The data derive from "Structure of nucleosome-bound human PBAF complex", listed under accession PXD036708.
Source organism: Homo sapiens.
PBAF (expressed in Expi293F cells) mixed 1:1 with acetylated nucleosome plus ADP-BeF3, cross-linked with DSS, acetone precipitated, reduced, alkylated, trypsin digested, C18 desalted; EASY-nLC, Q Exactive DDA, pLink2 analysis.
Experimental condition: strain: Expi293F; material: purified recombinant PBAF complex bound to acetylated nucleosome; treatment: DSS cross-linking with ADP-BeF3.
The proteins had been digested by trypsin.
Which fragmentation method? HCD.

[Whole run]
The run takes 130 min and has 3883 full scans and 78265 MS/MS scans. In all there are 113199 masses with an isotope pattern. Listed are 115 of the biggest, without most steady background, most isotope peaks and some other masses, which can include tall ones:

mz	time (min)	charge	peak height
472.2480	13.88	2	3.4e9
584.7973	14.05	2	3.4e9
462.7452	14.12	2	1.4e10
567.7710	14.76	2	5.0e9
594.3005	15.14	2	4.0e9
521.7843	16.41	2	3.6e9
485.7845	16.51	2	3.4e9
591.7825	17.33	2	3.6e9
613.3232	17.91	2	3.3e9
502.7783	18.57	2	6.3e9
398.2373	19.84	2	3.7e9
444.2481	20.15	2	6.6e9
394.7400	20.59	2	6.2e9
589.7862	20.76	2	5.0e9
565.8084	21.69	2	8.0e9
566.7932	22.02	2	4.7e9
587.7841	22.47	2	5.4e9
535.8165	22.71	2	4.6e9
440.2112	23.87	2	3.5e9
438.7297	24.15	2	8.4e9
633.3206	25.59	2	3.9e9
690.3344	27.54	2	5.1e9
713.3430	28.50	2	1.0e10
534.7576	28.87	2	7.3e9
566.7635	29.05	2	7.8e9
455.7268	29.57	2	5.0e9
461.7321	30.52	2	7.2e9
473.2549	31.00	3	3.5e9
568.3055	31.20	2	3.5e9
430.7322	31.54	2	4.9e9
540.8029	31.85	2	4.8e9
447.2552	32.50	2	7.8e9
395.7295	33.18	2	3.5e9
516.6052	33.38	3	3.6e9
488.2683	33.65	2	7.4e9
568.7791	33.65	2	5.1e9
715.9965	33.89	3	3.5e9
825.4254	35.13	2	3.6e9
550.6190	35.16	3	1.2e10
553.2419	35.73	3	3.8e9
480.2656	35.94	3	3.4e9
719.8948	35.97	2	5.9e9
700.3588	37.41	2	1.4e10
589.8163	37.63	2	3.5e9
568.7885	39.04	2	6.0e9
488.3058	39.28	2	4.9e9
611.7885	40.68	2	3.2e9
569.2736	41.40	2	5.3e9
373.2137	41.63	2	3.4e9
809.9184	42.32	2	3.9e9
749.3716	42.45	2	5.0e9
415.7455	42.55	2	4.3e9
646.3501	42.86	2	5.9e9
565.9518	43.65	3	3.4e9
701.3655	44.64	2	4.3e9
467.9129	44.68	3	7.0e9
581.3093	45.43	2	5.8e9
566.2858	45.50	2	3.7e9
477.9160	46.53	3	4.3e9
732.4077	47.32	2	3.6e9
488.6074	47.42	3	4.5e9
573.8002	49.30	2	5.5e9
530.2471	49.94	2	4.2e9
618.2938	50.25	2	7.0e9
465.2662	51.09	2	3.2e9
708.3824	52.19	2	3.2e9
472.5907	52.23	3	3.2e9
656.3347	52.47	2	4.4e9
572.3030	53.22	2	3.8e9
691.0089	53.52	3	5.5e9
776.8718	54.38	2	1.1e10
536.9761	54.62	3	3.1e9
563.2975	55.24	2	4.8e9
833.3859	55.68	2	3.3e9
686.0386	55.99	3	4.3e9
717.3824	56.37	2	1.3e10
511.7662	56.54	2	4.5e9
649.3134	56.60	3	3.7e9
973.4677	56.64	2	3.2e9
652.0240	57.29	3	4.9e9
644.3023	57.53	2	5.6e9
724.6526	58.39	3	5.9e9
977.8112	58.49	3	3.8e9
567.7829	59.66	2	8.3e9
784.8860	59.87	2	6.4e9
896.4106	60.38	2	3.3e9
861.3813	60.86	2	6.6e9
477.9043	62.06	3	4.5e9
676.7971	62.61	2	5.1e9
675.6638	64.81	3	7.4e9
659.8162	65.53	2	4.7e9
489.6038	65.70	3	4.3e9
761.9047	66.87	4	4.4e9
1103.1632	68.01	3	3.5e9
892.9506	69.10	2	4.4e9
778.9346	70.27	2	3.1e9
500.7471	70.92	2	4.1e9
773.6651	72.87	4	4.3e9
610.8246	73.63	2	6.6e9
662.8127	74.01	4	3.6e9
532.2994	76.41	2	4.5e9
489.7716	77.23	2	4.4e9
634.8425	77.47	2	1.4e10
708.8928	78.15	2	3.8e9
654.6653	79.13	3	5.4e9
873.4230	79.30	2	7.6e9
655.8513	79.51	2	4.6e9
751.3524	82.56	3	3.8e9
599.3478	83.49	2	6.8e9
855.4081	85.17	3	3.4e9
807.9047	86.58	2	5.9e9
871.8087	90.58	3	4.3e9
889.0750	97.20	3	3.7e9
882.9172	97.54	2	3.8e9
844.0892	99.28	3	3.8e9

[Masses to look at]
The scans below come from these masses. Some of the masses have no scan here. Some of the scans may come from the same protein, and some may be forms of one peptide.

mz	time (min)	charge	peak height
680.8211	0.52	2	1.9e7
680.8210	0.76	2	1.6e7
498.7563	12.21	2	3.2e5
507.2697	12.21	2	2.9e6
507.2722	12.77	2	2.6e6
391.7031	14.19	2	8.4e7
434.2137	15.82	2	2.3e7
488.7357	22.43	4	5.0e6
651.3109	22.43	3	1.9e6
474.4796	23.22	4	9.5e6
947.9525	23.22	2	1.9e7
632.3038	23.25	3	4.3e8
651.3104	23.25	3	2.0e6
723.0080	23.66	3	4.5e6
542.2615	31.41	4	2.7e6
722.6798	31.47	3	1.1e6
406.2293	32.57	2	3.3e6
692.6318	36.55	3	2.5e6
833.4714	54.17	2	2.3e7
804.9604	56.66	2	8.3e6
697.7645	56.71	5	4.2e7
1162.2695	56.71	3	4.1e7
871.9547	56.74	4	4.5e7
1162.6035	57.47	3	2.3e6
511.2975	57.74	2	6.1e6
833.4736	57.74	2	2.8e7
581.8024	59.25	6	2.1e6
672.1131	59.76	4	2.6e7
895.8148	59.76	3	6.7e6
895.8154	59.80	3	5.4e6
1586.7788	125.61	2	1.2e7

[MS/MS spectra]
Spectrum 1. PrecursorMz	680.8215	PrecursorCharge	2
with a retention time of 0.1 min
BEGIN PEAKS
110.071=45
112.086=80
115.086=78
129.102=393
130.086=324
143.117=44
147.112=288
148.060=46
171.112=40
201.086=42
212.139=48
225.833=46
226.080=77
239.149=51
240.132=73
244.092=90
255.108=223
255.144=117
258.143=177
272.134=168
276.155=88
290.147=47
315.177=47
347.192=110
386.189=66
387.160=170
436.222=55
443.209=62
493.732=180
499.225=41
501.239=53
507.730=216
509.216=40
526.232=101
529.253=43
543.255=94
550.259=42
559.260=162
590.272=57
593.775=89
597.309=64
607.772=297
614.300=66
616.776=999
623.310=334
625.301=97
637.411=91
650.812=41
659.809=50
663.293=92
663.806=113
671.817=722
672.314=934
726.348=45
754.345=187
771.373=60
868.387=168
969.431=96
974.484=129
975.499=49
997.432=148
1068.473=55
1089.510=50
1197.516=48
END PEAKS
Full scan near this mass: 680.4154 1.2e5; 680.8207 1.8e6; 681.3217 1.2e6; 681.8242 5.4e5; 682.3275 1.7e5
Peaks accounted for:
* 672.314 = parent-NH3^2
* 671.817 = parent-H2O^2
* 129.102 = y(1)-H2O
* 623.310 = y(10)^2
* 130.086 = y(1)-NH3
* 607.772 = b(10)^2
* 147.112 = y(1)
* 255.108 = b(2)-NH3
* 507.730 = b(8)^2
* 754.345 = b(6)-NH3
* 258.143 = y(2)-H2O
* 387.160 = b(3)
* 868.387 = b(7)-NH3
* 272.134 = b(2)
* 997.432 = b(8)-NH3
* 974.484 = y(8)
* 347.192 = y(3)
* 526.232 = b(4)-NH3
* 625.301 = b(5)-NH3
* 543.255 = b(4)
* 244.092 = EN internal
* 276.155 = y(2)
* 112.086 = immonium R-NH3
* 226.080 = EN-H2O internal
* 614.300 = y(10)-H2O^2
* 386.189 = b(6)^2
* 443.209 = b(7)^2
* 771.373 = b(6)
* 590.272 = y(5)
* 1068.473 = b(9)-NH3
* 1089.510 = y(9)
* 1197.516 = b(10)-NH3
* 201.086 = EA internal
Peptide call: DRDRVENEAEK - very strong
Source protein: Bromodomain-containing protein 7 (BRD7, Q9NPI1)

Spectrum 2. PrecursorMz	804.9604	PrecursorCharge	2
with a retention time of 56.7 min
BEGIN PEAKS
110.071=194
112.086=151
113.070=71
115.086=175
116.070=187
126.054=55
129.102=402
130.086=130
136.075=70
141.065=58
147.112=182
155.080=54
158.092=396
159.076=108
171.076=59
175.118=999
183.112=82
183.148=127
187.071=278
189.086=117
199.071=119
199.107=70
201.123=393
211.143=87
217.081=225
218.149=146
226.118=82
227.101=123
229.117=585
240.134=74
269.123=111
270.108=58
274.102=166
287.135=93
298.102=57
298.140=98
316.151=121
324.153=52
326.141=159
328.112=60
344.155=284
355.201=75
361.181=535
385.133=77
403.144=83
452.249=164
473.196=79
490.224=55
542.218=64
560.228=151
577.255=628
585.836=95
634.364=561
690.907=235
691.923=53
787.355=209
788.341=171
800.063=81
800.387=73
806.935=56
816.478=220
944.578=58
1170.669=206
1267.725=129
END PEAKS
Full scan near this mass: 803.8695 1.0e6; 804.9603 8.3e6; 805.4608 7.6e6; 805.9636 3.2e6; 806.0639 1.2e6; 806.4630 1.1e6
Peaks accounted for:
* 229.117 = b(2)
* 634.364 = y(12)^2
* 129.102 = y(1)-H2O
* 201.123 = a(2)
* 690.907 = y(13)^2
* 816.478 = y(8)
* 1170.669 = y(11)
* 147.112 = y(1)
* 452.249 = PPEK internal
* 218.149 = y(2)
* 130.086 = y(1)-NH3
* 1267.725 = y(12)
* 585.836 = y(11)^2
* 944.578 = y(9)
* 324.153 = PPE internal
Peptide call: LDLPPEKPLTSSLAK - very strong
Source protein: Bromodomain-containing protein 7 (BRD7, Q9NPI1)

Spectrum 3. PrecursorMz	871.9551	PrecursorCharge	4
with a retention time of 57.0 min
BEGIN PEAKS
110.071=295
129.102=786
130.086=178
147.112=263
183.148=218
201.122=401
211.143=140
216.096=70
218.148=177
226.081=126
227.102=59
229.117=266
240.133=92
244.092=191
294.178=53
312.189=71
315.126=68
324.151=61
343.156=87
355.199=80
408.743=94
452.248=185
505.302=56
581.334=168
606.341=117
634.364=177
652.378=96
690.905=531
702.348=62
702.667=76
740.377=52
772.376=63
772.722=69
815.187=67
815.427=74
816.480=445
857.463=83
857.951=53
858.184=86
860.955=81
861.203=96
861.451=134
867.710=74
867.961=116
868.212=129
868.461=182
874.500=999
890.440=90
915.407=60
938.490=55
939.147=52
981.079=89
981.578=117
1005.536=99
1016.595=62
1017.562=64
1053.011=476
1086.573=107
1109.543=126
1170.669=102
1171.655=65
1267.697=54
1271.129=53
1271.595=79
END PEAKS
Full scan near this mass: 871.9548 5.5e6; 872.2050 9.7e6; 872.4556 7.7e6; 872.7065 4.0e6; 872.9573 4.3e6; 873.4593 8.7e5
Relative to scan 2, the neutral mass is about 1875.89 Da heavier. The peaks in common include that scan's y(1), y(2), y(8), y(11), y(12)^2 and y(13)^2.
Peaks accounted for:
* 874.500 = y(16)-NH3^2
* 129.102 = y(1)-H2O
* 690.905 = y(13)^2
* 1053.011 = b(18)^2
* 816.480 = y(8)
* 201.122 = a(2)
* 110.071 = immonium H
* 229.117 = b(2)
* 147.112 = y(1)
* 183.148 = LP-CO internal
* 244.092 = EN internal
* 452.248 = PPEK internal
* 868.461 = parent-NH3^4 3rd isotope
* 130.086 = y(1)-NH3
* 634.364 = y(12)^2
* 218.148 = y(2)
* 581.334 = PVRLD internal
* 211.143 = LP internal
* 868.212 = parent-NH3^4 2nd isotope
* 1109.543 = b(19)^2
* 226.081 = EN-H2O internal
* 981.578 = y(18)^2 isotope
* 606.341 = y(6)
* 867.961 = parent-NH3^4 isotope
* 1170.669 = y(11)
* 408.743 = y(8)^2
* 890.440 = b(23)^3
* 981.079 = y(18)^2
* 343.156 = b(3)
* 857.463 = y(23)^3
* 355.199 = PEK internal
* 867.710 = parent-NH3^4
* 312.189 = PLT internal
* 216.096 = EN-CO internal
* 772.376 = b(20)^3
* 1016.595 = y(19)^2
* 702.348 = b(18)^3
* 915.407 = b(8)
* 227.102 = PE internal
* 505.302 = y(5)
* 294.178 = PLT-H2O internal
* 1271.129 = b(22)^2
Peptide call: VENEAEKDLQC(cam)HAPVRLDLPPEKPLTSSLAK - strong
Source protein: Bromodomain-containing protein 7 (BRD7, Q9NPI1)

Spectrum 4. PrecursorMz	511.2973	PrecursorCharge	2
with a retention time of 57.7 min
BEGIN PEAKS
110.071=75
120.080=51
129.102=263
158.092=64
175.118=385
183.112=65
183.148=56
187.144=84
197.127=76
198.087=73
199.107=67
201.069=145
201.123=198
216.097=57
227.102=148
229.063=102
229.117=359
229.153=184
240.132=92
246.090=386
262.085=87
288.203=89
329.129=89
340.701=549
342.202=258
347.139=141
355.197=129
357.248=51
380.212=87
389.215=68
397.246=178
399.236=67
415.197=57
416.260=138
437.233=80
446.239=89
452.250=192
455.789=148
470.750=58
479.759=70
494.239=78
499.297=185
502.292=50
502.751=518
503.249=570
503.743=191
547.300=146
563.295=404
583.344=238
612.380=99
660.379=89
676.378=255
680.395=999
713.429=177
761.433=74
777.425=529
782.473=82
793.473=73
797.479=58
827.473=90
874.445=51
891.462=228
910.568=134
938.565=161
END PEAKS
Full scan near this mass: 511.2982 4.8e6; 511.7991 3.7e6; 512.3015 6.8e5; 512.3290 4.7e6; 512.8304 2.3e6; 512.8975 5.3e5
Relative to scan 2, the neutral mass is about 587.33 Da lighter. The peaks in common include that scan's b(2). Shifted by that mass, divided by the ion's charge: that scan's y(8) to 229.153 (y(2) here), y(9) to 357.248 (y(3) here), y(11) to 583.344 (y(5) here), y(12) to 680.395 (y(6) here), y(12)^2 to 340.701 (y(6)^2 here).
Peaks accounted for:
* 680.395 = y(6)
* 340.701 = y(6)^2
* 229.117 = b(2)
* 342.202 = b(3)
* 583.344 = y(5)
* 201.123 = a(2)
* 452.250 = PPEK internal
* 229.153 = y(2)
* 397.246 = y(7)^2
* 355.197 = PEK internal
* 446.239 = y(8)-NH3^2
* 437.233 = b(8)-NH3^2
* 793.473 = y(7)
* 357.248 = y(3)
* 502.292 = parent-H2O^2
Peptide call: LDLPPEKPL - strong
Source protein: Bromodomain-containing protein 7 (BRD7, Q9NPI1)

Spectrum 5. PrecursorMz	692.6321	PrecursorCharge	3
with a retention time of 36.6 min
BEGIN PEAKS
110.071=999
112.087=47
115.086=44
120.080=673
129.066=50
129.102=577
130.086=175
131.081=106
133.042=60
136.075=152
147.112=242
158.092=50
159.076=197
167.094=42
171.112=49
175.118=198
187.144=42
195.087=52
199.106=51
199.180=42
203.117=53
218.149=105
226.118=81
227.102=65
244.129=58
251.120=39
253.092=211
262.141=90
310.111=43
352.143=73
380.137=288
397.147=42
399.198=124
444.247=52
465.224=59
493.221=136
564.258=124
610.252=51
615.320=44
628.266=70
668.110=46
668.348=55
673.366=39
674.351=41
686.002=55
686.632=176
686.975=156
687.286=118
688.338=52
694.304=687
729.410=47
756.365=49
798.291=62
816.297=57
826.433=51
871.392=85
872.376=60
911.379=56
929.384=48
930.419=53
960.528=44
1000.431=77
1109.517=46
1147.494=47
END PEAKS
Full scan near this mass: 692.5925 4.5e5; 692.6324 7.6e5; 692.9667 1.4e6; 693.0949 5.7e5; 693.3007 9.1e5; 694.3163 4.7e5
Peaks accounted for:
* 110.071 = immonium H
* 120.080 = immonium F
* 129.102 = y(1)-H2O
* 147.112 = y(1)
* 253.092 = HD internal
* 159.076 = b(2)
* 686.632 = parent-H2O^3
* 130.086 = y(1)-NH3
* 399.198 = y(3)
* 131.081 = a(2)
* 262.141 = y(2)
* 871.392 = y(7)
* 1000.431 = y(8)
* 628.266 = y(5)
* 798.291 = b(9)-H2O
* 872.376 = y(15)^2
* 244.129 = y(2)-H2O
* 816.297 = b(9)
* 911.379 = b(10)-H2O
* 195.087 = GH internal
* 610.252 = y(5)-H2O
* 756.365 = y(6)
* 929.384 = b(10)
* 1147.494 = y(9)
* 310.111 = GHD internal
* 397.147 = SGHD internal
Peptide call: TGSSGHDSSLFEDKNDHDK - very strong
Source protein: Bromodomain-containing protein 7 (BRD7, Q9NPI1)

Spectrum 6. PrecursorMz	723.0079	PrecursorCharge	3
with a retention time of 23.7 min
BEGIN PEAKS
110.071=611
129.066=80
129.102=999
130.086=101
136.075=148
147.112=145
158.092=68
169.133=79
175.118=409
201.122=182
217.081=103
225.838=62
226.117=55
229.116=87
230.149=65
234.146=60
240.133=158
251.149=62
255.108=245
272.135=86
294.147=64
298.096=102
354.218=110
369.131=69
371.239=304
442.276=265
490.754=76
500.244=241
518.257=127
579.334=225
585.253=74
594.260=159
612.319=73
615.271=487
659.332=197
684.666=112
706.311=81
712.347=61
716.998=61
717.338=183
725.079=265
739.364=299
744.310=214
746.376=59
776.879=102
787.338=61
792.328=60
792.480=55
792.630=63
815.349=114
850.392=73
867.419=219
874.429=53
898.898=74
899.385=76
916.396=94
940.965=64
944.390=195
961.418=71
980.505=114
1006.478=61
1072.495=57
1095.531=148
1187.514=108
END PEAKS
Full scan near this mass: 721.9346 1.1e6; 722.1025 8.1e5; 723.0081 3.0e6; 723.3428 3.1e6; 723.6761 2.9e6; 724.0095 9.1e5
Peaks accounted for:
* 110.071 = immonium H
* 615.271 = b(5)
* 175.118 = y(1)
* 371.239 = y(3)
* 739.364 = y(6)
* 442.276 = y(4)
* 255.108 = b(2)-NH3
* 500.244 = b(4)
* 579.334 = y(5)
* 867.419 = y(7)
* 744.310 = b(6)
* 944.390 = b(8)
* 717.338 = parent-NH3^3
* 201.122 = VE-CO internal
* 594.260 = b(10)^2
* 1095.531 = y(9)
* 980.505 = y(8)
* 815.349 = b(7)
* 684.666 = y(17)^3
* 1187.514 = b(10)
* 298.096 = C(cam)H internal
* 776.879 = y(13)^2
* 916.396 = a(8)
* 229.116 = VE internal
* 272.135 = b(2)
* 706.311 = b(12)-NH3^2
* 490.754 = y(8)^2
* 585.253 = b(10)-H2O^2
* 898.898 = b(15)^2
* 612.319 = y(10)^2
* 850.392 = y(7)-NH3
* 369.131 = C(cam)HA internal
* 158.092 = y(1)-NH3
* 716.998 = parent-H2O^3
* 1072.495 = b(9)
Peptide call: DRVEN(deam)EAEKDLQC(cam)HAPVR - very strong
Source protein: Bromodomain-containing protein 7 (BRD7, Q9NPI1)

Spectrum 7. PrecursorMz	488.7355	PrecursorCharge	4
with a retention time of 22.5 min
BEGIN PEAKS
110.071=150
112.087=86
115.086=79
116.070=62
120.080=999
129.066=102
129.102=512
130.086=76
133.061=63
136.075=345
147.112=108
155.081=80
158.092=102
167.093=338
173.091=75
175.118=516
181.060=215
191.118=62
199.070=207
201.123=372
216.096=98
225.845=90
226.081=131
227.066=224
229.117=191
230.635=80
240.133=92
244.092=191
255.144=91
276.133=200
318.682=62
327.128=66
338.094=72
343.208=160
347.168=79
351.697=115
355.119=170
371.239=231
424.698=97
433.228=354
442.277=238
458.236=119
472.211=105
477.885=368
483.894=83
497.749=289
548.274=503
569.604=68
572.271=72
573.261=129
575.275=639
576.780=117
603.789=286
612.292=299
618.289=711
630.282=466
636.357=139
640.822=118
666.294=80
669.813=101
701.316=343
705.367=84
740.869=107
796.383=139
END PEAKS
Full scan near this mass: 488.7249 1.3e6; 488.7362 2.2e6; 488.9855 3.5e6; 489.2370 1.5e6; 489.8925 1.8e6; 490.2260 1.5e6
Compared with scan 6, this peptide measures about 215.09 Da lighter. Recurring here: scan 6's y(1), y(3) and y(4).
Peaks accounted for:
* 618.289 = y(15)^3
* 575.275 = y(14)^3
* 175.118 = y(1)
* 201.123 = a(2)
* 442.277 = y(4)
* 371.239 = y(3)
* 229.117 = b(2)
* 110.071 = immonium H
* 636.357 = y(5)
* 796.383 = y(6)
* 640.822 = y(10)^2
* 576.780 = y(9)^2
* 740.869 = y(12)^2
* 158.092 = y(1)-NH3
* 112.087 = immonium R-NH3
* 318.682 = y(5)^2
Peptide call: VENEAEKDLQC(cam)H(cam)APVR - strong
Source protein: Bromodomain-containing protein 7 (BRD7, Q9NPI1)

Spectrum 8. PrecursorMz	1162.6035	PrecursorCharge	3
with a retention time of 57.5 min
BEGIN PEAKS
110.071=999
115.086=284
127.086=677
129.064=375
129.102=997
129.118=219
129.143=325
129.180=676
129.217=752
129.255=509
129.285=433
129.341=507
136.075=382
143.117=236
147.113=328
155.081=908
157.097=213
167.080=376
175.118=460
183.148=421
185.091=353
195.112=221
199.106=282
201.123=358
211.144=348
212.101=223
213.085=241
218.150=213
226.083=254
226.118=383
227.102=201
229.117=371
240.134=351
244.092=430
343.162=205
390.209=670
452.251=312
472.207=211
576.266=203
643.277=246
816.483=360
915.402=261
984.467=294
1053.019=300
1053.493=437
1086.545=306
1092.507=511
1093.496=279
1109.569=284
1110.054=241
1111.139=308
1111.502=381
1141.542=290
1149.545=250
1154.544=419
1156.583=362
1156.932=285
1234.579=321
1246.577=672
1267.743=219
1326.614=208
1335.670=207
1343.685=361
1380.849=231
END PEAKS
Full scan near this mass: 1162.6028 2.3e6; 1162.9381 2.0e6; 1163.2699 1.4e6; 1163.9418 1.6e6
Peaks accounted for:
* 110.071 = immonium H
* 129.102 = y(1)-H2O
* 229.117 = b(2)
* 1156.583 = parent-NH3^3
* 816.483 = y(8)
* 201.123 = a(2)
* 147.113 = y(1)
* 1053.019 = b(18)^2
* 1109.569 = b(19)^2
* 915.402 = b(8)
* 1149.545 = b(20)-NH3^2
* 1267.743 = y(12)
* 218.150 = y(2)
* 472.207 = b(4)
* 343.162 = b(3)
Peptide call: VENEAEKDLQC(cam)HAPVRLDLPPEKPLTSSLAK via the M+1 peak - strong
Source protein: Bromodomain-containing protein 7 (BRD7, Q9NPI1)

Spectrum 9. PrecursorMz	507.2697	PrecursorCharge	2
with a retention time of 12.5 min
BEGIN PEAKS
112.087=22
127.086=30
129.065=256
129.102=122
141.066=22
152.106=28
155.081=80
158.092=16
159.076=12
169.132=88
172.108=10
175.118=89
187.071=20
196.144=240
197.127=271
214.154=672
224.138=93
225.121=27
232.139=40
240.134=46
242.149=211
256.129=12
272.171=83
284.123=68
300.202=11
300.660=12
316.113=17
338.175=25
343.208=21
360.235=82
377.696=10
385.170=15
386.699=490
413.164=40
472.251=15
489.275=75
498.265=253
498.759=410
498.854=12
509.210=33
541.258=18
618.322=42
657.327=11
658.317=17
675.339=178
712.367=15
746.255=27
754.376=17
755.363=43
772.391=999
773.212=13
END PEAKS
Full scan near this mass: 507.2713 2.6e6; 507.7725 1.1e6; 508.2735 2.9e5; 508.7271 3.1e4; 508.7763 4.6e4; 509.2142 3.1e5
Peaks accounted for:
* 772.391 = y(7)
* 214.154 = a(2)
* 386.699 = y(7)^2
* 498.759 = parent-NH3^2
* 498.265 = parent-H2O^2
* 242.149 = b(2)
* 675.339 = y(6)
* 224.138 = b(2)-H2O
* 175.118 = y(1)
* 360.235 = y(3)
* 155.081 = PG internal
* 489.275 = y(4)
* 284.123 = PGE internal
* 755.363 = y(7)-NH3
* 618.322 = y(5)
* 232.139 = y(2)
* 413.164 = PGEE internal
* 127.086 = PG-CO internal
* 225.121 = b(2)-NH3
* 338.175 = y(6)^2
* 112.087 = immonium R-NH3
* 343.208 = y(3)-NH3
* 187.071 = GE internal
* 541.258 = PGEEK internal
* 316.113 = GEE internal
* 658.317 = y(6)-NH3
* 754.376 = y(7)-H2O
* 158.092 = y(1)-NH3
* 472.251 = y(4)-NH3
* 300.660 = y(5)-H2O^2
* 159.076 = GE-CO internal
* 657.327 = y(6)-H2O
* 377.696 = y(7)-H2O^2
Peptide call: QIPGEEKGR - very strong
Source protein: Bromodomain-containing protein 7 (BRD7, Q9NPI1)

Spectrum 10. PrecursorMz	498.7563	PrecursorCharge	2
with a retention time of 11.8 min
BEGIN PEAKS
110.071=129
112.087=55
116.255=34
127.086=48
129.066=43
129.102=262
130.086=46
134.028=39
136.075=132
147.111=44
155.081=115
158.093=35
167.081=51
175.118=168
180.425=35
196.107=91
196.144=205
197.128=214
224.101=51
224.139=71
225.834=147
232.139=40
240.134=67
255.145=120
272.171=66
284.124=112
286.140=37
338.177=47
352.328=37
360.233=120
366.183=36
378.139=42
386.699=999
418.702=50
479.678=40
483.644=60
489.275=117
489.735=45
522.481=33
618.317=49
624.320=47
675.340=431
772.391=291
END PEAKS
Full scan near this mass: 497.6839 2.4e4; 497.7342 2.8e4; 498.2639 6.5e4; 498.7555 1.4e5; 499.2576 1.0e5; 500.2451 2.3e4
Compared with scan 9, the neutral mass is about 17.03 Da lighter. Shared peaks include scan 9's y(2), y(3), y(4), y(5), y(6), y(6)^2, y(7) and y(7)^2.
Peaks accounted for:
* 386.699 = y(7)^2
* 675.340 = y(6)
* 772.391 = y(7)
* 197.128 = a(2)
* 175.118 = y(1)
* 360.233 = y(3)
* 489.275 = y(4)
* 155.081 = PG internal
* 284.124 = PGE internal
* 112.087 = immonium R-NH3
* 618.317 = y(5)
* 127.086 = PG-CO internal
* 338.177 = y(6)^2
* 232.139 = y(2)
* 158.093 = y(1)-NH3
Peptide call: (pyro)-QIPGEEKGR - very strong
Source protein: Bromodomain-containing protein 7 (BRD7, Q9NPI1)

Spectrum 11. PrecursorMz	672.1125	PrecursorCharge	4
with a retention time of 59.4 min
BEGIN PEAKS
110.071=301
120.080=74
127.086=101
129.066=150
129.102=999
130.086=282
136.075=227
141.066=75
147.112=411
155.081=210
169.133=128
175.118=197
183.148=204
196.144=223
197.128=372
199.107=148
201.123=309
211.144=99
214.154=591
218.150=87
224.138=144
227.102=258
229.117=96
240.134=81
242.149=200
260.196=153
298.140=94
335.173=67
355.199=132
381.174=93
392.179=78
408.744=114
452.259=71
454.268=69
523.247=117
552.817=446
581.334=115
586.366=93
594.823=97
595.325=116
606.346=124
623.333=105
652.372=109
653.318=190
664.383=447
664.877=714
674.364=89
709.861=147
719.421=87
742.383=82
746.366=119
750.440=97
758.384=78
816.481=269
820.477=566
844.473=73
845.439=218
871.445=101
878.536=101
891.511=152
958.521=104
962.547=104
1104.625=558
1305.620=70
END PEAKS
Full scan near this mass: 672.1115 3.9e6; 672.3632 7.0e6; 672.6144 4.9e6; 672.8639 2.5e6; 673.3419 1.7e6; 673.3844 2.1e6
Relative to scan 3, the neutral mass is about 799.37 Da lighter. The peaks in common include that scan's y(1), y(2), y(6), y(8) and y(8)^2. Moved by the same mass, divided by the ion's charge: scan 3's b(18)^2 to 653.318 (b(11)^2 here), b(19)^2 to 709.861 (b(12)^2 here), b(22)^2 to 871.445 (b(15)^2 here).
Peaks accounted for:
* 129.102 = y(1)-H2O
* 147.112 = y(1)
* 201.123 = a(2)
* 110.071 = immonium H
* 130.086 = y(1)-NH3
* 816.481 = y(8)
* 653.318 = b(11)^2
* 709.861 = b(12)^2
* 606.346 = y(6)
* 408.744 = y(8)^2
* 871.445 = b(15)^2
* 229.117 = b(2)
* 719.421 = y(7)
* 218.150 = y(2)
* 758.384 = b(13)^2
* 1305.620 = b(11)
Peptide call: DLQC(cam)HAPVRLDLPPEKPLTSSLAK - strong
Source protein: Bromodomain-containing protein 7 (BRD7, Q9NPI1)

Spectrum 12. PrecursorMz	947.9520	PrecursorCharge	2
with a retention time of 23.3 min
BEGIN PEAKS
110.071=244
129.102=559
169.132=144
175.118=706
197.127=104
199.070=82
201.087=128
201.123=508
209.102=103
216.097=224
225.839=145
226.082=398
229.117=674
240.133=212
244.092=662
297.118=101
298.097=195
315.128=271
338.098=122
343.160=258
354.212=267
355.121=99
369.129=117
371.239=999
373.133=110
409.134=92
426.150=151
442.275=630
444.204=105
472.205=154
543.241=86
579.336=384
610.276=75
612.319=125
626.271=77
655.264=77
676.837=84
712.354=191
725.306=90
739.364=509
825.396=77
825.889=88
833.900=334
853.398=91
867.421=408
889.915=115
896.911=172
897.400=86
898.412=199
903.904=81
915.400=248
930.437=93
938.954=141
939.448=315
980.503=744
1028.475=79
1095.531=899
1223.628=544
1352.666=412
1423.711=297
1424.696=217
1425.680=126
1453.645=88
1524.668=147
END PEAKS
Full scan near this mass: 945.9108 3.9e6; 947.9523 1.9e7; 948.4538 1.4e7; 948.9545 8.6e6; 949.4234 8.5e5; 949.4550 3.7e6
Compared with scan 7, this peptide measures about 57.02 Da lighter. The peaks in common include that scan's b(2), y(1), y(3) and y(4). Shifted by that mass, divided by the ion's charge: scan 7's y(5) to 579.336, y(6) to 739.364, y(10)^2 to 612.319, y(12)^2 to 712.354.
Peaks accounted for:
* 371.239 = y(3)
* 1095.531 = y(9)
* 980.503 = y(8)
* 175.118 = y(1)
* 229.117 = b(2)
* 244.092 = EN internal
* 442.275 = y(4)
* 1223.628 = y(10)
* 739.364 = y(6)
* 201.123 = a(2)
* 1352.666 = y(11)
* 867.421 = y(7)
* 226.082 = EN-H2O internal
* 579.336 = y(5)
* 833.900 = y(14)^2
* 939.448 = parent-NH3^2
* 1423.711 = y(12)
* 315.128 = NEA internal
* 354.212 = y(3)-NH3
* 343.160 = b(3)
* 915.400 = b(8)
* 110.071 = immonium H
* 216.097 = EN-CO internal
* 898.412 = y(15)^2
* 298.097 = C(cam)H internal
* 712.354 = y(12)^2
* 472.205 = b(4)
* 426.150 = QC(cam)H internal
* 1524.668 = b(13)
* 169.132 = PV-CO internal
* 938.954 = parent-H2O^2
* 201.087 = EA internal
* 612.319 = y(10)^2
* 369.129 = C(cam)HA internal
* 889.915 = y(15)-NH3^2
* 373.133 = ENE internal
* 444.204 = a(4)
* 197.127 = PV internal
* 209.102 = HA internal
* 297.118 = NEA-H2O internal
* 355.121 = ENE-H2O internal
* 1453.645 = b(12)
* 897.400 = b(8)-H2O
* 543.241 = b(5)
* 676.837 = y(11)^2
* 1028.475 = b(9)
Peptide call: VENEAEKDLQC(cam)HAPVR - very strong
Source protein: Bromodomain-containing protein 7 (BRD7, Q9NPI1)

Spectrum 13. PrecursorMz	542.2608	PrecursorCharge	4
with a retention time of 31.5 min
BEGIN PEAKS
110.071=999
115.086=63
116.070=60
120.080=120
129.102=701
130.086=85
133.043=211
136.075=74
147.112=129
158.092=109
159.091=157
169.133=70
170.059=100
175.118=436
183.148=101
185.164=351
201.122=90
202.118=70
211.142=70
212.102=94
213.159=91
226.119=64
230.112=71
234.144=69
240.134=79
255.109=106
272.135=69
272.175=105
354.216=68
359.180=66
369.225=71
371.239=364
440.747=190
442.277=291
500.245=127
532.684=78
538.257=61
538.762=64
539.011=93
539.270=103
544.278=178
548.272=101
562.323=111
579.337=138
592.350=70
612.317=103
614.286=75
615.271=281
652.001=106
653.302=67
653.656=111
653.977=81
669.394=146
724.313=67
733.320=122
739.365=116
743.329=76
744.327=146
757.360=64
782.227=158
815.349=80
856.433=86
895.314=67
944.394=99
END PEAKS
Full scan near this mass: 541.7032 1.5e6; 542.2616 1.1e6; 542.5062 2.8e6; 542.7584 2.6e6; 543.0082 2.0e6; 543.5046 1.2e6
Against scan 6, the neutral mass is about 0.99 Da lighter. The peaks in common include that scan's b(2), b(4), y(1), y(3), y(4), y(5), y(6) and y(10)^2. Shifted by that mass: that scan's b(5) to 614.286, b(6) to 743.329.
Peaks accounted for:
* 110.071 = immonium H
* 175.118 = y(1)
* 371.239 = y(3)
* 442.277 = y(4)
* 133.043 = immonium C(cam)
* 579.337 = y(5)
* 500.245 = b(4)
* 739.365 = y(6)
* 158.092 = y(1)-NH3
* 255.109 = b(2)-NH3
* 539.270 = y(9)-H2O^2
* 612.317 = y(10)^2
* 548.272 = y(9)^2
* 743.329 = b(6)
* 614.286 = b(5)
* 272.135 = b(2)
* 354.216 = y(3)-NH3
Peptide call: DRVENEAEKDLQC(cam)HAPVR - very strong
Source protein: Bromodomain-containing protein 7 (BRD7, Q9NPI1)

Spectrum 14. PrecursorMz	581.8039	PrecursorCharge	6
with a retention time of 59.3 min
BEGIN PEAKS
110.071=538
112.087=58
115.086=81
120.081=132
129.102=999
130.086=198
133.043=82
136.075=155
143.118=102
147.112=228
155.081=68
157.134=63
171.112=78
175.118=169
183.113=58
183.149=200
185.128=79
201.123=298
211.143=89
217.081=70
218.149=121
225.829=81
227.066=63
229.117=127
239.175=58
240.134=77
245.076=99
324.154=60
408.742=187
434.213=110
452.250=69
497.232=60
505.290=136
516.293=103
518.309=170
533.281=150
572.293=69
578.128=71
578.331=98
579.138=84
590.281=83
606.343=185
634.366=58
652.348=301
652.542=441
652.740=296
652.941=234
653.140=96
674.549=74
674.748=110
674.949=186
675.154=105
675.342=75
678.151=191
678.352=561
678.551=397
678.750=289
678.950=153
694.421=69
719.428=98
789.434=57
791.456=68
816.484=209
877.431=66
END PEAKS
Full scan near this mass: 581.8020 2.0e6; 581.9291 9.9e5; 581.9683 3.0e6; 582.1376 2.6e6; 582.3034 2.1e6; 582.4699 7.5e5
Peaks accounted for:
* 129.102 = y(1)-H2O
* 110.071 = immonium H
* 201.123 = a(2)
* 147.112 = y(1)
* 816.484 = y(8)
* 130.086 = y(1)-NH3
* 408.742 = y(8)^2
* 606.343 = y(6)
* 229.117 = b(2)
* 218.149 = y(2)
* 719.428 = y(7)
* 133.043 = immonium C(cam)
* 452.250 = PPEK internal
* 694.421 = PVRLDL internal
* 324.154 = PPE internal
* 634.366 = y(12)^2
* 112.087 = immonium R-NH3
Peptide call: VENEAEKDLQC(cam)HAPVRLDLPPEKPLTSSLAK via the M+1 peak - moderate; VEN(deam)EAEKDLQC(cam)HAPVRLDLPPEKPLTSSLAK - very weak; VENEAEKDLQ(deam)C(cam)HAPVRLDLPPEKPLTSSLAK - very weak
Deamidation and a 13C precursor both add about 1 Da.
Source protein: Bromodomain-containing protein 7 (BRD7, Q9NPI1)

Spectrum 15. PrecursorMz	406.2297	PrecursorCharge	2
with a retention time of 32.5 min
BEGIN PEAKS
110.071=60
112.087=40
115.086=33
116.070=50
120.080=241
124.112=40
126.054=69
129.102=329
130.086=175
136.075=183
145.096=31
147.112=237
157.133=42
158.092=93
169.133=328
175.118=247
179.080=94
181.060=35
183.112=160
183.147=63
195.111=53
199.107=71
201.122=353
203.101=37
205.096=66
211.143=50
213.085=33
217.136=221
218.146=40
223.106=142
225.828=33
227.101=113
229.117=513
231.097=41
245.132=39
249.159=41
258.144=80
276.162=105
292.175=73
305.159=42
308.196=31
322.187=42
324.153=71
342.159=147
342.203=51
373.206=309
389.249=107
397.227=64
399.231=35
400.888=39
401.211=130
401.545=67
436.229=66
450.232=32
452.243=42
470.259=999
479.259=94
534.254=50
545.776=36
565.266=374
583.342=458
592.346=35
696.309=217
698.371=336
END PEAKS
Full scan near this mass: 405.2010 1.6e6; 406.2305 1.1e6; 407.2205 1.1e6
Against scan 4, this peptide measures about 210.14 Da lighter. Shared peaks include scan 4's b(2) and b(3). Shifted by that mass, divided by the ion's charge: that scan's y(3) to 147.112 (y(1) here), y(5) to 373.206 (y(3) here), y(6) to 470.259 (y(4) here), y(7) to 583.342 (y(5) here), y(7)^2 to 292.175 (y(5)^2 here).
Peaks accounted for:
* 470.259 = y(4)
* 229.117 = b(2)
* 583.342 = y(5)
* 201.122 = a(2)
* 698.371 = y(6)
* 129.102 = y(1)-H2O
* 373.206 = y(3)
* 147.112 = y(1)
* 130.086 = y(1)-NH3
* 227.101 = PE internal
* 258.144 = y(2)-H2O
* 292.175 = y(5)^2
* 324.153 = PPE internal
* 199.107 = PE-CO internal
* 397.227 = parent-H2O^2
* 183.147 = LP-CO internal
* 195.111 = PP internal
* 342.203 = b(3)
* 211.143 = LP internal
* 308.196 = LPP internal
Peptide call: LDLPPEK - very strong
Source protein: Bromodomain-containing protein 7 (BRD7, Q9NPI1)

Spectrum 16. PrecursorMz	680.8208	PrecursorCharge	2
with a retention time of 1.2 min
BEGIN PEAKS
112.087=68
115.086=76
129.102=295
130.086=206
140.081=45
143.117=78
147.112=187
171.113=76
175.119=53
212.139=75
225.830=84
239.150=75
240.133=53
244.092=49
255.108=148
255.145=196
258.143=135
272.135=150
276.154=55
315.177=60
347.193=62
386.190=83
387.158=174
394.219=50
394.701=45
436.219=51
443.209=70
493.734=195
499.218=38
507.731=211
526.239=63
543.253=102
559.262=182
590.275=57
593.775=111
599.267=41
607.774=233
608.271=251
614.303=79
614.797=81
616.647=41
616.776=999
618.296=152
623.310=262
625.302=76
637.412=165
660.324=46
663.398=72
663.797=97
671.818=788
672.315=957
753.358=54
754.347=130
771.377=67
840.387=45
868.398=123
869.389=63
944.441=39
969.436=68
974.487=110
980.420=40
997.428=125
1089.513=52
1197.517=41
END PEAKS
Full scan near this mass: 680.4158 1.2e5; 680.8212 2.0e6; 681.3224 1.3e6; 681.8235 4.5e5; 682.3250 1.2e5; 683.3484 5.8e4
Same precursor as scan 1. The peaks in common include that scan's b(10)^2, y(1), y(2), y(3), y(5), y(8), y(9) and y(10)^2.
Peaks accounted for:
* 672.315 = parent-NH3^2
* 671.818 = parent-H2O^2
* 129.102 = y(1)-H2O
* 623.310 = y(10)^2
* 608.271 = b(10)^2 isotope
* 607.774 = b(10)^2
* 507.731 = b(8)^2
* 130.086 = y(1)-NH3
* 147.112 = y(1)
* 387.158 = b(3)
* 272.135 = b(2)
* 255.108 = b(2)-NH3
* 258.143 = y(2)-H2O
* 754.347 = b(6)-NH3
* 997.428 = b(8)-NH3
* 868.398 = b(7)-NH3
* 974.487 = y(8)
* 543.253 = b(4)
* 386.190 = b(6)^2
* 614.797 = y(10)-NH3^2
* 614.303 = y(10)-H2O^2
* 625.302 = b(5)-NH3
* 443.209 = b(7)^2
* 112.087 = immonium R-NH3
* 771.377 = b(6)
* 526.239 = b(4)-NH3
* 347.193 = y(3)
* 590.275 = y(5)
* 276.154 = y(2)
* 753.358 = b(6)-H2O
* 1089.513 = y(9)
* 244.092 = EN internal
* 599.267 = b(10)-NH3^2
* 1197.517 = b(10)-NH3
* 499.218 = b(8)-NH3^2
Peptide call: DRDRVENEAEK - very strong
Source protein: Bromodomain-containing protein 7 (BRD7, Q9NPI1)

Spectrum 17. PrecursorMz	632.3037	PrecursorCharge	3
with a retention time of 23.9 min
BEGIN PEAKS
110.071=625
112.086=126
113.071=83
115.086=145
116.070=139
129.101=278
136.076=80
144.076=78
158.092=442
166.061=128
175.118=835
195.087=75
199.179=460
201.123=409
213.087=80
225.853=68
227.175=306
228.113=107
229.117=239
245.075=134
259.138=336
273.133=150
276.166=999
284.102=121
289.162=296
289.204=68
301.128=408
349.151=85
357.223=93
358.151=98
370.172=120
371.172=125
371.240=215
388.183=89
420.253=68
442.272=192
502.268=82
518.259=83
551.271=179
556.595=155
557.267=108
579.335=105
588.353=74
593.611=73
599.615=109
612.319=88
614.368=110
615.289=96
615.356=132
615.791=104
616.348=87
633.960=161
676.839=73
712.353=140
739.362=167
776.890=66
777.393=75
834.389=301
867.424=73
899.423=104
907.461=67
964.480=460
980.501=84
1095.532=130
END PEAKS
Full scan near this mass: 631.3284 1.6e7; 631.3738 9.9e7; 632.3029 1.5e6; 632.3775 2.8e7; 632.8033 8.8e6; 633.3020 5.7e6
Same neutral mass as scan 12, at another charge. Shared peaks include scan 12's y(5), y(6), y(7), y(8), y(9), y(10)^2, y(11)^2 and y(12)^2.
Peaks accounted for:
* 175.118 = y(1)
* 110.071 = immonium H
* 158.092 = y(1)-NH3
* 201.123 = a(2)
* 229.117 = b(2)
* 371.240 = y(3)
* 442.272 = y(4)
* 739.362 = y(6)
* 712.353 = y(12)^2
* 1095.532 = y(9)
* 112.086 = immonium R-NH3
* 579.335 = y(5)
* 612.319 = y(10)^2
* 980.501 = y(8)
* 777.393 = y(13)^2 isotope
* 867.424 = y(7)
* 676.839 = y(11)^2
* 776.890 = y(13)^2
Peptide call: VENEAEKDLQC(cam)HAPVR - very strong
Source protein: Bromodomain-containing protein 7 (BRD7, Q9NPI1)
Another precursor seems to contribute: YHGYQLVDGGR, 2+, precursor 632.80. Ions: y(3) 289.162, b(2) 301.128, b(3) 358.151, y(8) 907.461, y(9) 964.480

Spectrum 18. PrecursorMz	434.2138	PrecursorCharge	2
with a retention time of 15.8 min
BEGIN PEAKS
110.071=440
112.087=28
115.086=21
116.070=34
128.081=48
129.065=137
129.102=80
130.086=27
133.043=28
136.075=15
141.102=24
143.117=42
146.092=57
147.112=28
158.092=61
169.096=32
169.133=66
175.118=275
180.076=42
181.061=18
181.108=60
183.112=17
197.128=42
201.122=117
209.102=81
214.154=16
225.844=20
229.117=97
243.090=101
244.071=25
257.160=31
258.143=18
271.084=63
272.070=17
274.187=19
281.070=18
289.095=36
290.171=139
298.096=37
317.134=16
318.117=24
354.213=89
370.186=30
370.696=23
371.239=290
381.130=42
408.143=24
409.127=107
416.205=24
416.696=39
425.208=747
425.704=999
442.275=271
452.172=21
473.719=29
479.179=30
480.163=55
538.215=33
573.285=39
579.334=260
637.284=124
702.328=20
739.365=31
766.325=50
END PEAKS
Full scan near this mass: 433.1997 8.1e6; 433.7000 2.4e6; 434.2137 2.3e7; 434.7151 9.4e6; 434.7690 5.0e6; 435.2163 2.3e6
Compared with scan 17, the neutral mass is about 1027.48 Da lighter. Shared peaks include that scan's y(1), y(3), y(4), y(5) and y(6).
Peaks accounted for:
* 425.704 = parent-NH3^2
* 425.208 = parent-H2O^2
* 110.071 = immonium H
* 371.239 = y(3)
* 175.118 = y(1)
* 442.275 = y(4)
* 579.334 = y(5)
* 290.171 = y(5)^2
* 409.127 = b(3)-NH3
* 354.213 = y(3)-NH3
* 209.102 = HA internal
* 169.133 = PV-CO internal
* 271.084 = b(2)-H2O
* 158.092 = y(1)-NH3
* 181.108 = HA-CO internal
* 480.163 = b(4)-NH3
* 197.128 = PV internal
* 298.096 = C(cam)H internal
* 289.095 = b(2)
* 169.096 = AP internal
* 257.160 = y(2)-NH3
* 739.365 = y(6)
* 370.186 = y(6)^2
* 479.179 = b(4)-H2O
* 112.087 = immonium R-NH3
* 133.043 = immonium C(cam)
* 141.102 = AP-CO internal
* 408.143 = b(3)-H2O
* 274.187 = y(2)
* 272.070 = b(2)-NH3
Peptide call: QC(cam)HAPVR - very strong
Source protein: Bromodomain-containing protein 7 (BRD7, Q9NPI1)

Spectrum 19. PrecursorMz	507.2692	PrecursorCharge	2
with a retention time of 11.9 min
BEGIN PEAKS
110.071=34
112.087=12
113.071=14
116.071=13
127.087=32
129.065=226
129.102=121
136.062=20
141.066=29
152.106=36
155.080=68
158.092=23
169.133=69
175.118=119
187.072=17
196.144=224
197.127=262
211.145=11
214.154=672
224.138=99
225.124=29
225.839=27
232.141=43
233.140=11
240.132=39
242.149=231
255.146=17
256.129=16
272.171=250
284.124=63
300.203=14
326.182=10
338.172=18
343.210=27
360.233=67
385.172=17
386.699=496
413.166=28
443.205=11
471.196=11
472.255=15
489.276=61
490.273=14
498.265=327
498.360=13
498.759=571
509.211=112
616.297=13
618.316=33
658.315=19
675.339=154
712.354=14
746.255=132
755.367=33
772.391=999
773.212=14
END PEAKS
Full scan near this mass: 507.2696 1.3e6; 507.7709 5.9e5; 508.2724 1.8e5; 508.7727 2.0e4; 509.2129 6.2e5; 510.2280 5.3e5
The same precursor as scan 9. Recurring here: scan 9's y(2), y(3), y(4), y(5), y(6), y(6)^2, y(7) and y(7)^2.
Peaks accounted for:
* 772.391 = y(7)
* 214.154 = a(2)
* 498.759 = parent-NH3^2
* 386.699 = y(7)^2
* 498.265 = parent-H2O^2
* 242.149 = b(2)
* 675.339 = y(6)
* 175.118 = y(1)
* 224.138 = b(2)-H2O
* 155.080 = PG internal
* 360.233 = y(3)
* 284.124 = PGE internal
* 489.276 = y(4)
* 232.141 = y(2)
* 755.367 = y(7)-NH3
* 618.316 = y(5)
* 127.087 = PG-CO internal
* 225.124 = b(2)-NH3
* 413.166 = PGEE internal
* 343.210 = y(3)-NH3
* 158.092 = y(1)-NH3
* 658.315 = y(6)-NH3
* 338.172 = y(6)^2
* 187.072 = GE internal
* 112.087 = immonium R-NH3
* 211.145 = IP internal
Peptide call: QIPGEEKGR - very strong
Source protein: Bromodomain-containing protein 7 (BRD7, Q9NPI1)

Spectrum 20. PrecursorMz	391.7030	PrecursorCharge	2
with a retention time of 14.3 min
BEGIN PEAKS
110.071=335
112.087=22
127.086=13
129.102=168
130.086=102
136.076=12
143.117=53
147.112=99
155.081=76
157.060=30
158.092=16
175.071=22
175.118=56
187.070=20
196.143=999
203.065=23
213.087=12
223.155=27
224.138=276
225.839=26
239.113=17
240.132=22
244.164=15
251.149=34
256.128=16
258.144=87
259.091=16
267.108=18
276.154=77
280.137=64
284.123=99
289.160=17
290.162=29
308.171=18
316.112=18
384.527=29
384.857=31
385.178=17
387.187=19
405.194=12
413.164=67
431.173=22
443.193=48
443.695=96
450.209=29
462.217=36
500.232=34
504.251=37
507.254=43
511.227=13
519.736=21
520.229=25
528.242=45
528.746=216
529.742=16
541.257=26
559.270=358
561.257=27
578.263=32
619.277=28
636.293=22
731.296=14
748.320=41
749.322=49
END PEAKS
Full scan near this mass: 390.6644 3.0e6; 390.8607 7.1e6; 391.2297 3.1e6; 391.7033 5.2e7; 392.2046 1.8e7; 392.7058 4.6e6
Peaks accounted for: -
Peptide call: unidentified

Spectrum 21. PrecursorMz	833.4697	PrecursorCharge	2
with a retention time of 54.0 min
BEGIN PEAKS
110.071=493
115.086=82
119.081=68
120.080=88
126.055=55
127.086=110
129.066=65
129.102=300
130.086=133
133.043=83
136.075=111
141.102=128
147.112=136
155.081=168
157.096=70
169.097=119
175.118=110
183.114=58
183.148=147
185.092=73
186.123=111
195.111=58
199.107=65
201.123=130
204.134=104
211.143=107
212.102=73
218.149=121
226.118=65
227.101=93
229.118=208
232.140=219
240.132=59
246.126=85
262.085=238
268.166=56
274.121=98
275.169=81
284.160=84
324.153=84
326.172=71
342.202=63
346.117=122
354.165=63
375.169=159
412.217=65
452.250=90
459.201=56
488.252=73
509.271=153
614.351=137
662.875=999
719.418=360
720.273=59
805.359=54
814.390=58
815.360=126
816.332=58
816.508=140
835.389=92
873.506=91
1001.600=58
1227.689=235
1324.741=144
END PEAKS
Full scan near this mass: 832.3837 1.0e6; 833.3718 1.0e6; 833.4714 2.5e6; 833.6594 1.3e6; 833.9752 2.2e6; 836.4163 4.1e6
Peaks accounted for: -
Peptide call: no peptide assigned

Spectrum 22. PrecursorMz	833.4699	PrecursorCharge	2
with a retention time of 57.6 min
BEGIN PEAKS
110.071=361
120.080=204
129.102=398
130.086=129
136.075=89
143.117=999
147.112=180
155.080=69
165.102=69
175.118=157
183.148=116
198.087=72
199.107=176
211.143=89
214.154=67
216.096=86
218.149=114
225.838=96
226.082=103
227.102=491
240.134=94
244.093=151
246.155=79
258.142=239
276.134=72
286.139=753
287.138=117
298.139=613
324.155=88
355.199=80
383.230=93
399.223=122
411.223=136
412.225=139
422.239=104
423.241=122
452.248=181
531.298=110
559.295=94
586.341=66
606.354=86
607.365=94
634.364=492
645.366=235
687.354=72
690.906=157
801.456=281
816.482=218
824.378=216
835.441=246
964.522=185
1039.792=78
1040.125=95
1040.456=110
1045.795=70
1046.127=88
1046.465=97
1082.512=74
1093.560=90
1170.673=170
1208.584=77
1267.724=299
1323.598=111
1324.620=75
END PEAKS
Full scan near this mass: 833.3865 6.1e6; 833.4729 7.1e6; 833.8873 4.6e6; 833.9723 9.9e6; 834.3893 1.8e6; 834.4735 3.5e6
Compared with scan 2, the neutral mass is about 57.02 Da heavier. The peaks in common include scan 2's y(1), y(2), y(8), y(11), y(12), y(12)^2 and y(13)^2. Moved by the same mass: scan 2's b(2) to 286.139.
Peaks accounted for:
* 143.117 = a(1)
* 286.139 = b(2)
* 634.364 = y(12)^2
* 129.102 = y(1)-H2O
* 1267.724 = y(12)
* 258.142 = a(2)
* 816.482 = y(8)
* 452.248 = PPEK internal
* 147.112 = y(1)
* 1170.673 = y(11)
* 690.906 = y(13)^2
* 130.086 = y(1)-NH3
* 399.223 = b(3)
* 218.149 = y(2)
* 324.155 = PPE internal
* 355.199 = PEK internal
Peptide call: (cam)-LDLPPEKPLTSSLAK - weak; LD(cam)LPPEKPLTSSLAK - very weak
Same sequence; the site is what is uncertain.
Source protein: Bromodomain-containing protein 7 (BRD7, Q9NPI1), if the peptide is right

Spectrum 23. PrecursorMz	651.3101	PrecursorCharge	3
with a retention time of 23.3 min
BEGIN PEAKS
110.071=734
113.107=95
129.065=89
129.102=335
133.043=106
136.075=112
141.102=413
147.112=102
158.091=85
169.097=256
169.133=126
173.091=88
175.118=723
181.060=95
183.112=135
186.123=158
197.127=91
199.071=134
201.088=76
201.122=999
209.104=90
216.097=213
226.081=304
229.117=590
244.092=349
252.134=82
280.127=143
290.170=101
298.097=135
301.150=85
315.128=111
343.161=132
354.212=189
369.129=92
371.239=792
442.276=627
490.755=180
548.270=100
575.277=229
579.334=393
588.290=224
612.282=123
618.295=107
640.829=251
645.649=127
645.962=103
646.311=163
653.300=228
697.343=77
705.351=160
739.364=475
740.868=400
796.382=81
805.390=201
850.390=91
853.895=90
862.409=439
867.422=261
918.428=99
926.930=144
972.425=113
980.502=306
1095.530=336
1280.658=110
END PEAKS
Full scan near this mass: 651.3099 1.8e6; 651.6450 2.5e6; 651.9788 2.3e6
Same neutral mass as scan 7, at another charge. A modification may sit on another residue here, which would move the fragments between the two sites. Shared peaks include that scan's b(2), y(1), y(3), y(4), y(10)^2, y(12)^2 and y(14)^3.
Peaks accounted for:
* 201.122 = a(2)
* 371.239 = y(3)
* 110.071 = immonium H
* 175.118 = y(1)
* 442.276 = y(4)
* 229.117 = b(2)
* 739.364 = y(6)
* 862.409 = y(14)^2
* 141.102 = AP-CO internal
* 740.868 = y(12)^2
* 579.334 = y(5)
* 244.092 = EN internal
* 1095.530 = y(9)
* 980.502 = y(8)
* 226.081 = EN-H2O internal
* 867.422 = y(7)
* 169.097 = AP internal
* 640.829 = y(10)^2
* 575.277 = y(14)^3
* 216.097 = EN-CO internal
* 805.390 = y(13)^2
* 354.212 = y(3)-NH3
* 490.755 = y(8)^2
* 705.351 = y(11)^2
* 186.123 = y(3)^2
* 926.930 = y(15)^2
* 298.097 = C(cam)H internal
* 343.161 = b(3)
* 169.133 = PV-CO internal
* 972.425 = b(8)
* 315.128 = NEA internal
* 1280.658 = y(10)
* 133.043 = immonium C(cam)
* 290.170 = y(5)^2
* 548.270 = y(9)^2
* 850.390 = y(7)-NH3
* 197.127 = PV internal
* 853.895 = y(14)-NH3^2
* 209.104 = HA internal
* 173.091 = EA-CO internal
* 158.091 = y(1)-NH3
* 301.150 = K(cam)D internal
* 796.382 = y(13)-H2O^2
* 201.088 = EA internal
Peptide call: VENEAEK(cam)DLQC(cam)HAPVR - strong
Source protein: Bromodomain-containing protein 7 (BRD7, Q9NPI1)

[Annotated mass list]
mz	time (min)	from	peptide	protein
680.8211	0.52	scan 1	DRDRVENEAEK	BRD7
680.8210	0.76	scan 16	DRDRVENEAEK	BRD7
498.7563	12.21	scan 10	(pyro)-QIPGEEKGR	BRD7
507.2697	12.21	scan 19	QIPGEEKGR	BRD7
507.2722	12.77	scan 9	QIPGEEKGR	BRD7
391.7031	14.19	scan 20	no label	-
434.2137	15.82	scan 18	QC(cam)HAPVR	BRD7
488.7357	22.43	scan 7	VENEAEKDLQC(cam)H(cam)APVR	BRD7
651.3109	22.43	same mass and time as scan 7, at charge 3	VENEAEKDLQC(cam)H(cam)APVR	BRD7
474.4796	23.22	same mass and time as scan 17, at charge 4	VENEAEKDLQC(cam)HAPVR	BRD7
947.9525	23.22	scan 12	VENEAEKDLQC(cam)HAPVR	BRD7
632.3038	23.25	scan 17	VENEAEKDLQC(cam)HAPVR	BRD7
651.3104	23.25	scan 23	VENEAEK(cam)DLQC(cam)HAPVR	BRD7
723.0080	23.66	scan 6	DRVEN(deam)EAEKDLQC(cam)HAPVR	BRD7
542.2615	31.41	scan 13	DRVENEAEKDLQC(cam)HAPVR	BRD7
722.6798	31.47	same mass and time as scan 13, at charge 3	DRVENEAEKDLQC(cam)HAPVR	BRD7
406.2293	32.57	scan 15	LDLPPEK	BRD7
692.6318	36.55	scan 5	TGSSGHDSSLFEDKNDHDK	BRD7
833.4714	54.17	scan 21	no label	-
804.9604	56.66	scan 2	LDLPPEKPLTSSLAK	BRD7
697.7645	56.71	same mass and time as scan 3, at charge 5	VENEAEKDLQC(cam)HAPVRLDLPPEKPLTSSLAK	BRD7
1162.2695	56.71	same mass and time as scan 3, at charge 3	VENEAEKDLQC(cam)HAPVRLDLPPEKPLTSSLAK	BRD7
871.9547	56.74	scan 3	VENEAEKDLQC(cam)HAPVRLDLPPEKPLTSSLAK	BRD7
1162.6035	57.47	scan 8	VENEAEKDLQC(cam)HAPVRLDLPPEKPLTSSLAK via the M+1 peak	BRD7
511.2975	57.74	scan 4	LDLPPEKPL	BRD7
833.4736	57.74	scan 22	(cam)-LDLPPEKPLTSSLAK (uncertain)	BRD7, if the peptide is right
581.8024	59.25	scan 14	VENEAEKDLQC(cam)HAPVRLDLPPEKPLTSSLAK via the M+1 peak (uncertain)	BRD7
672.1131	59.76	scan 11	DLQC(cam)HAPVRLDLPPEKPLTSSLAK	BRD7
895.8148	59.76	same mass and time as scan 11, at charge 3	DLQC(cam)HAPVRLDLPPEKPLTSSLAK	BRD7
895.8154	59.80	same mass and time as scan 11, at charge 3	DLQC(cam)HAPVRLDLPPEKPLTSSLAK	BRD7
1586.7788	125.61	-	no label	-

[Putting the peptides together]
- Scans 1, 2, 3, 4, 5, 6, 7, 8, 9, 10, 11, 12, 13, 14, 15, 16, 17, 18, 19 and 23: 11 peptides of Bromodomain-containing protein 7 (BRD7, Q9NPI1). These scans cover residues 39-57, 72-80 and 93-127 of its 651 residues. Scan 22 may belong here too.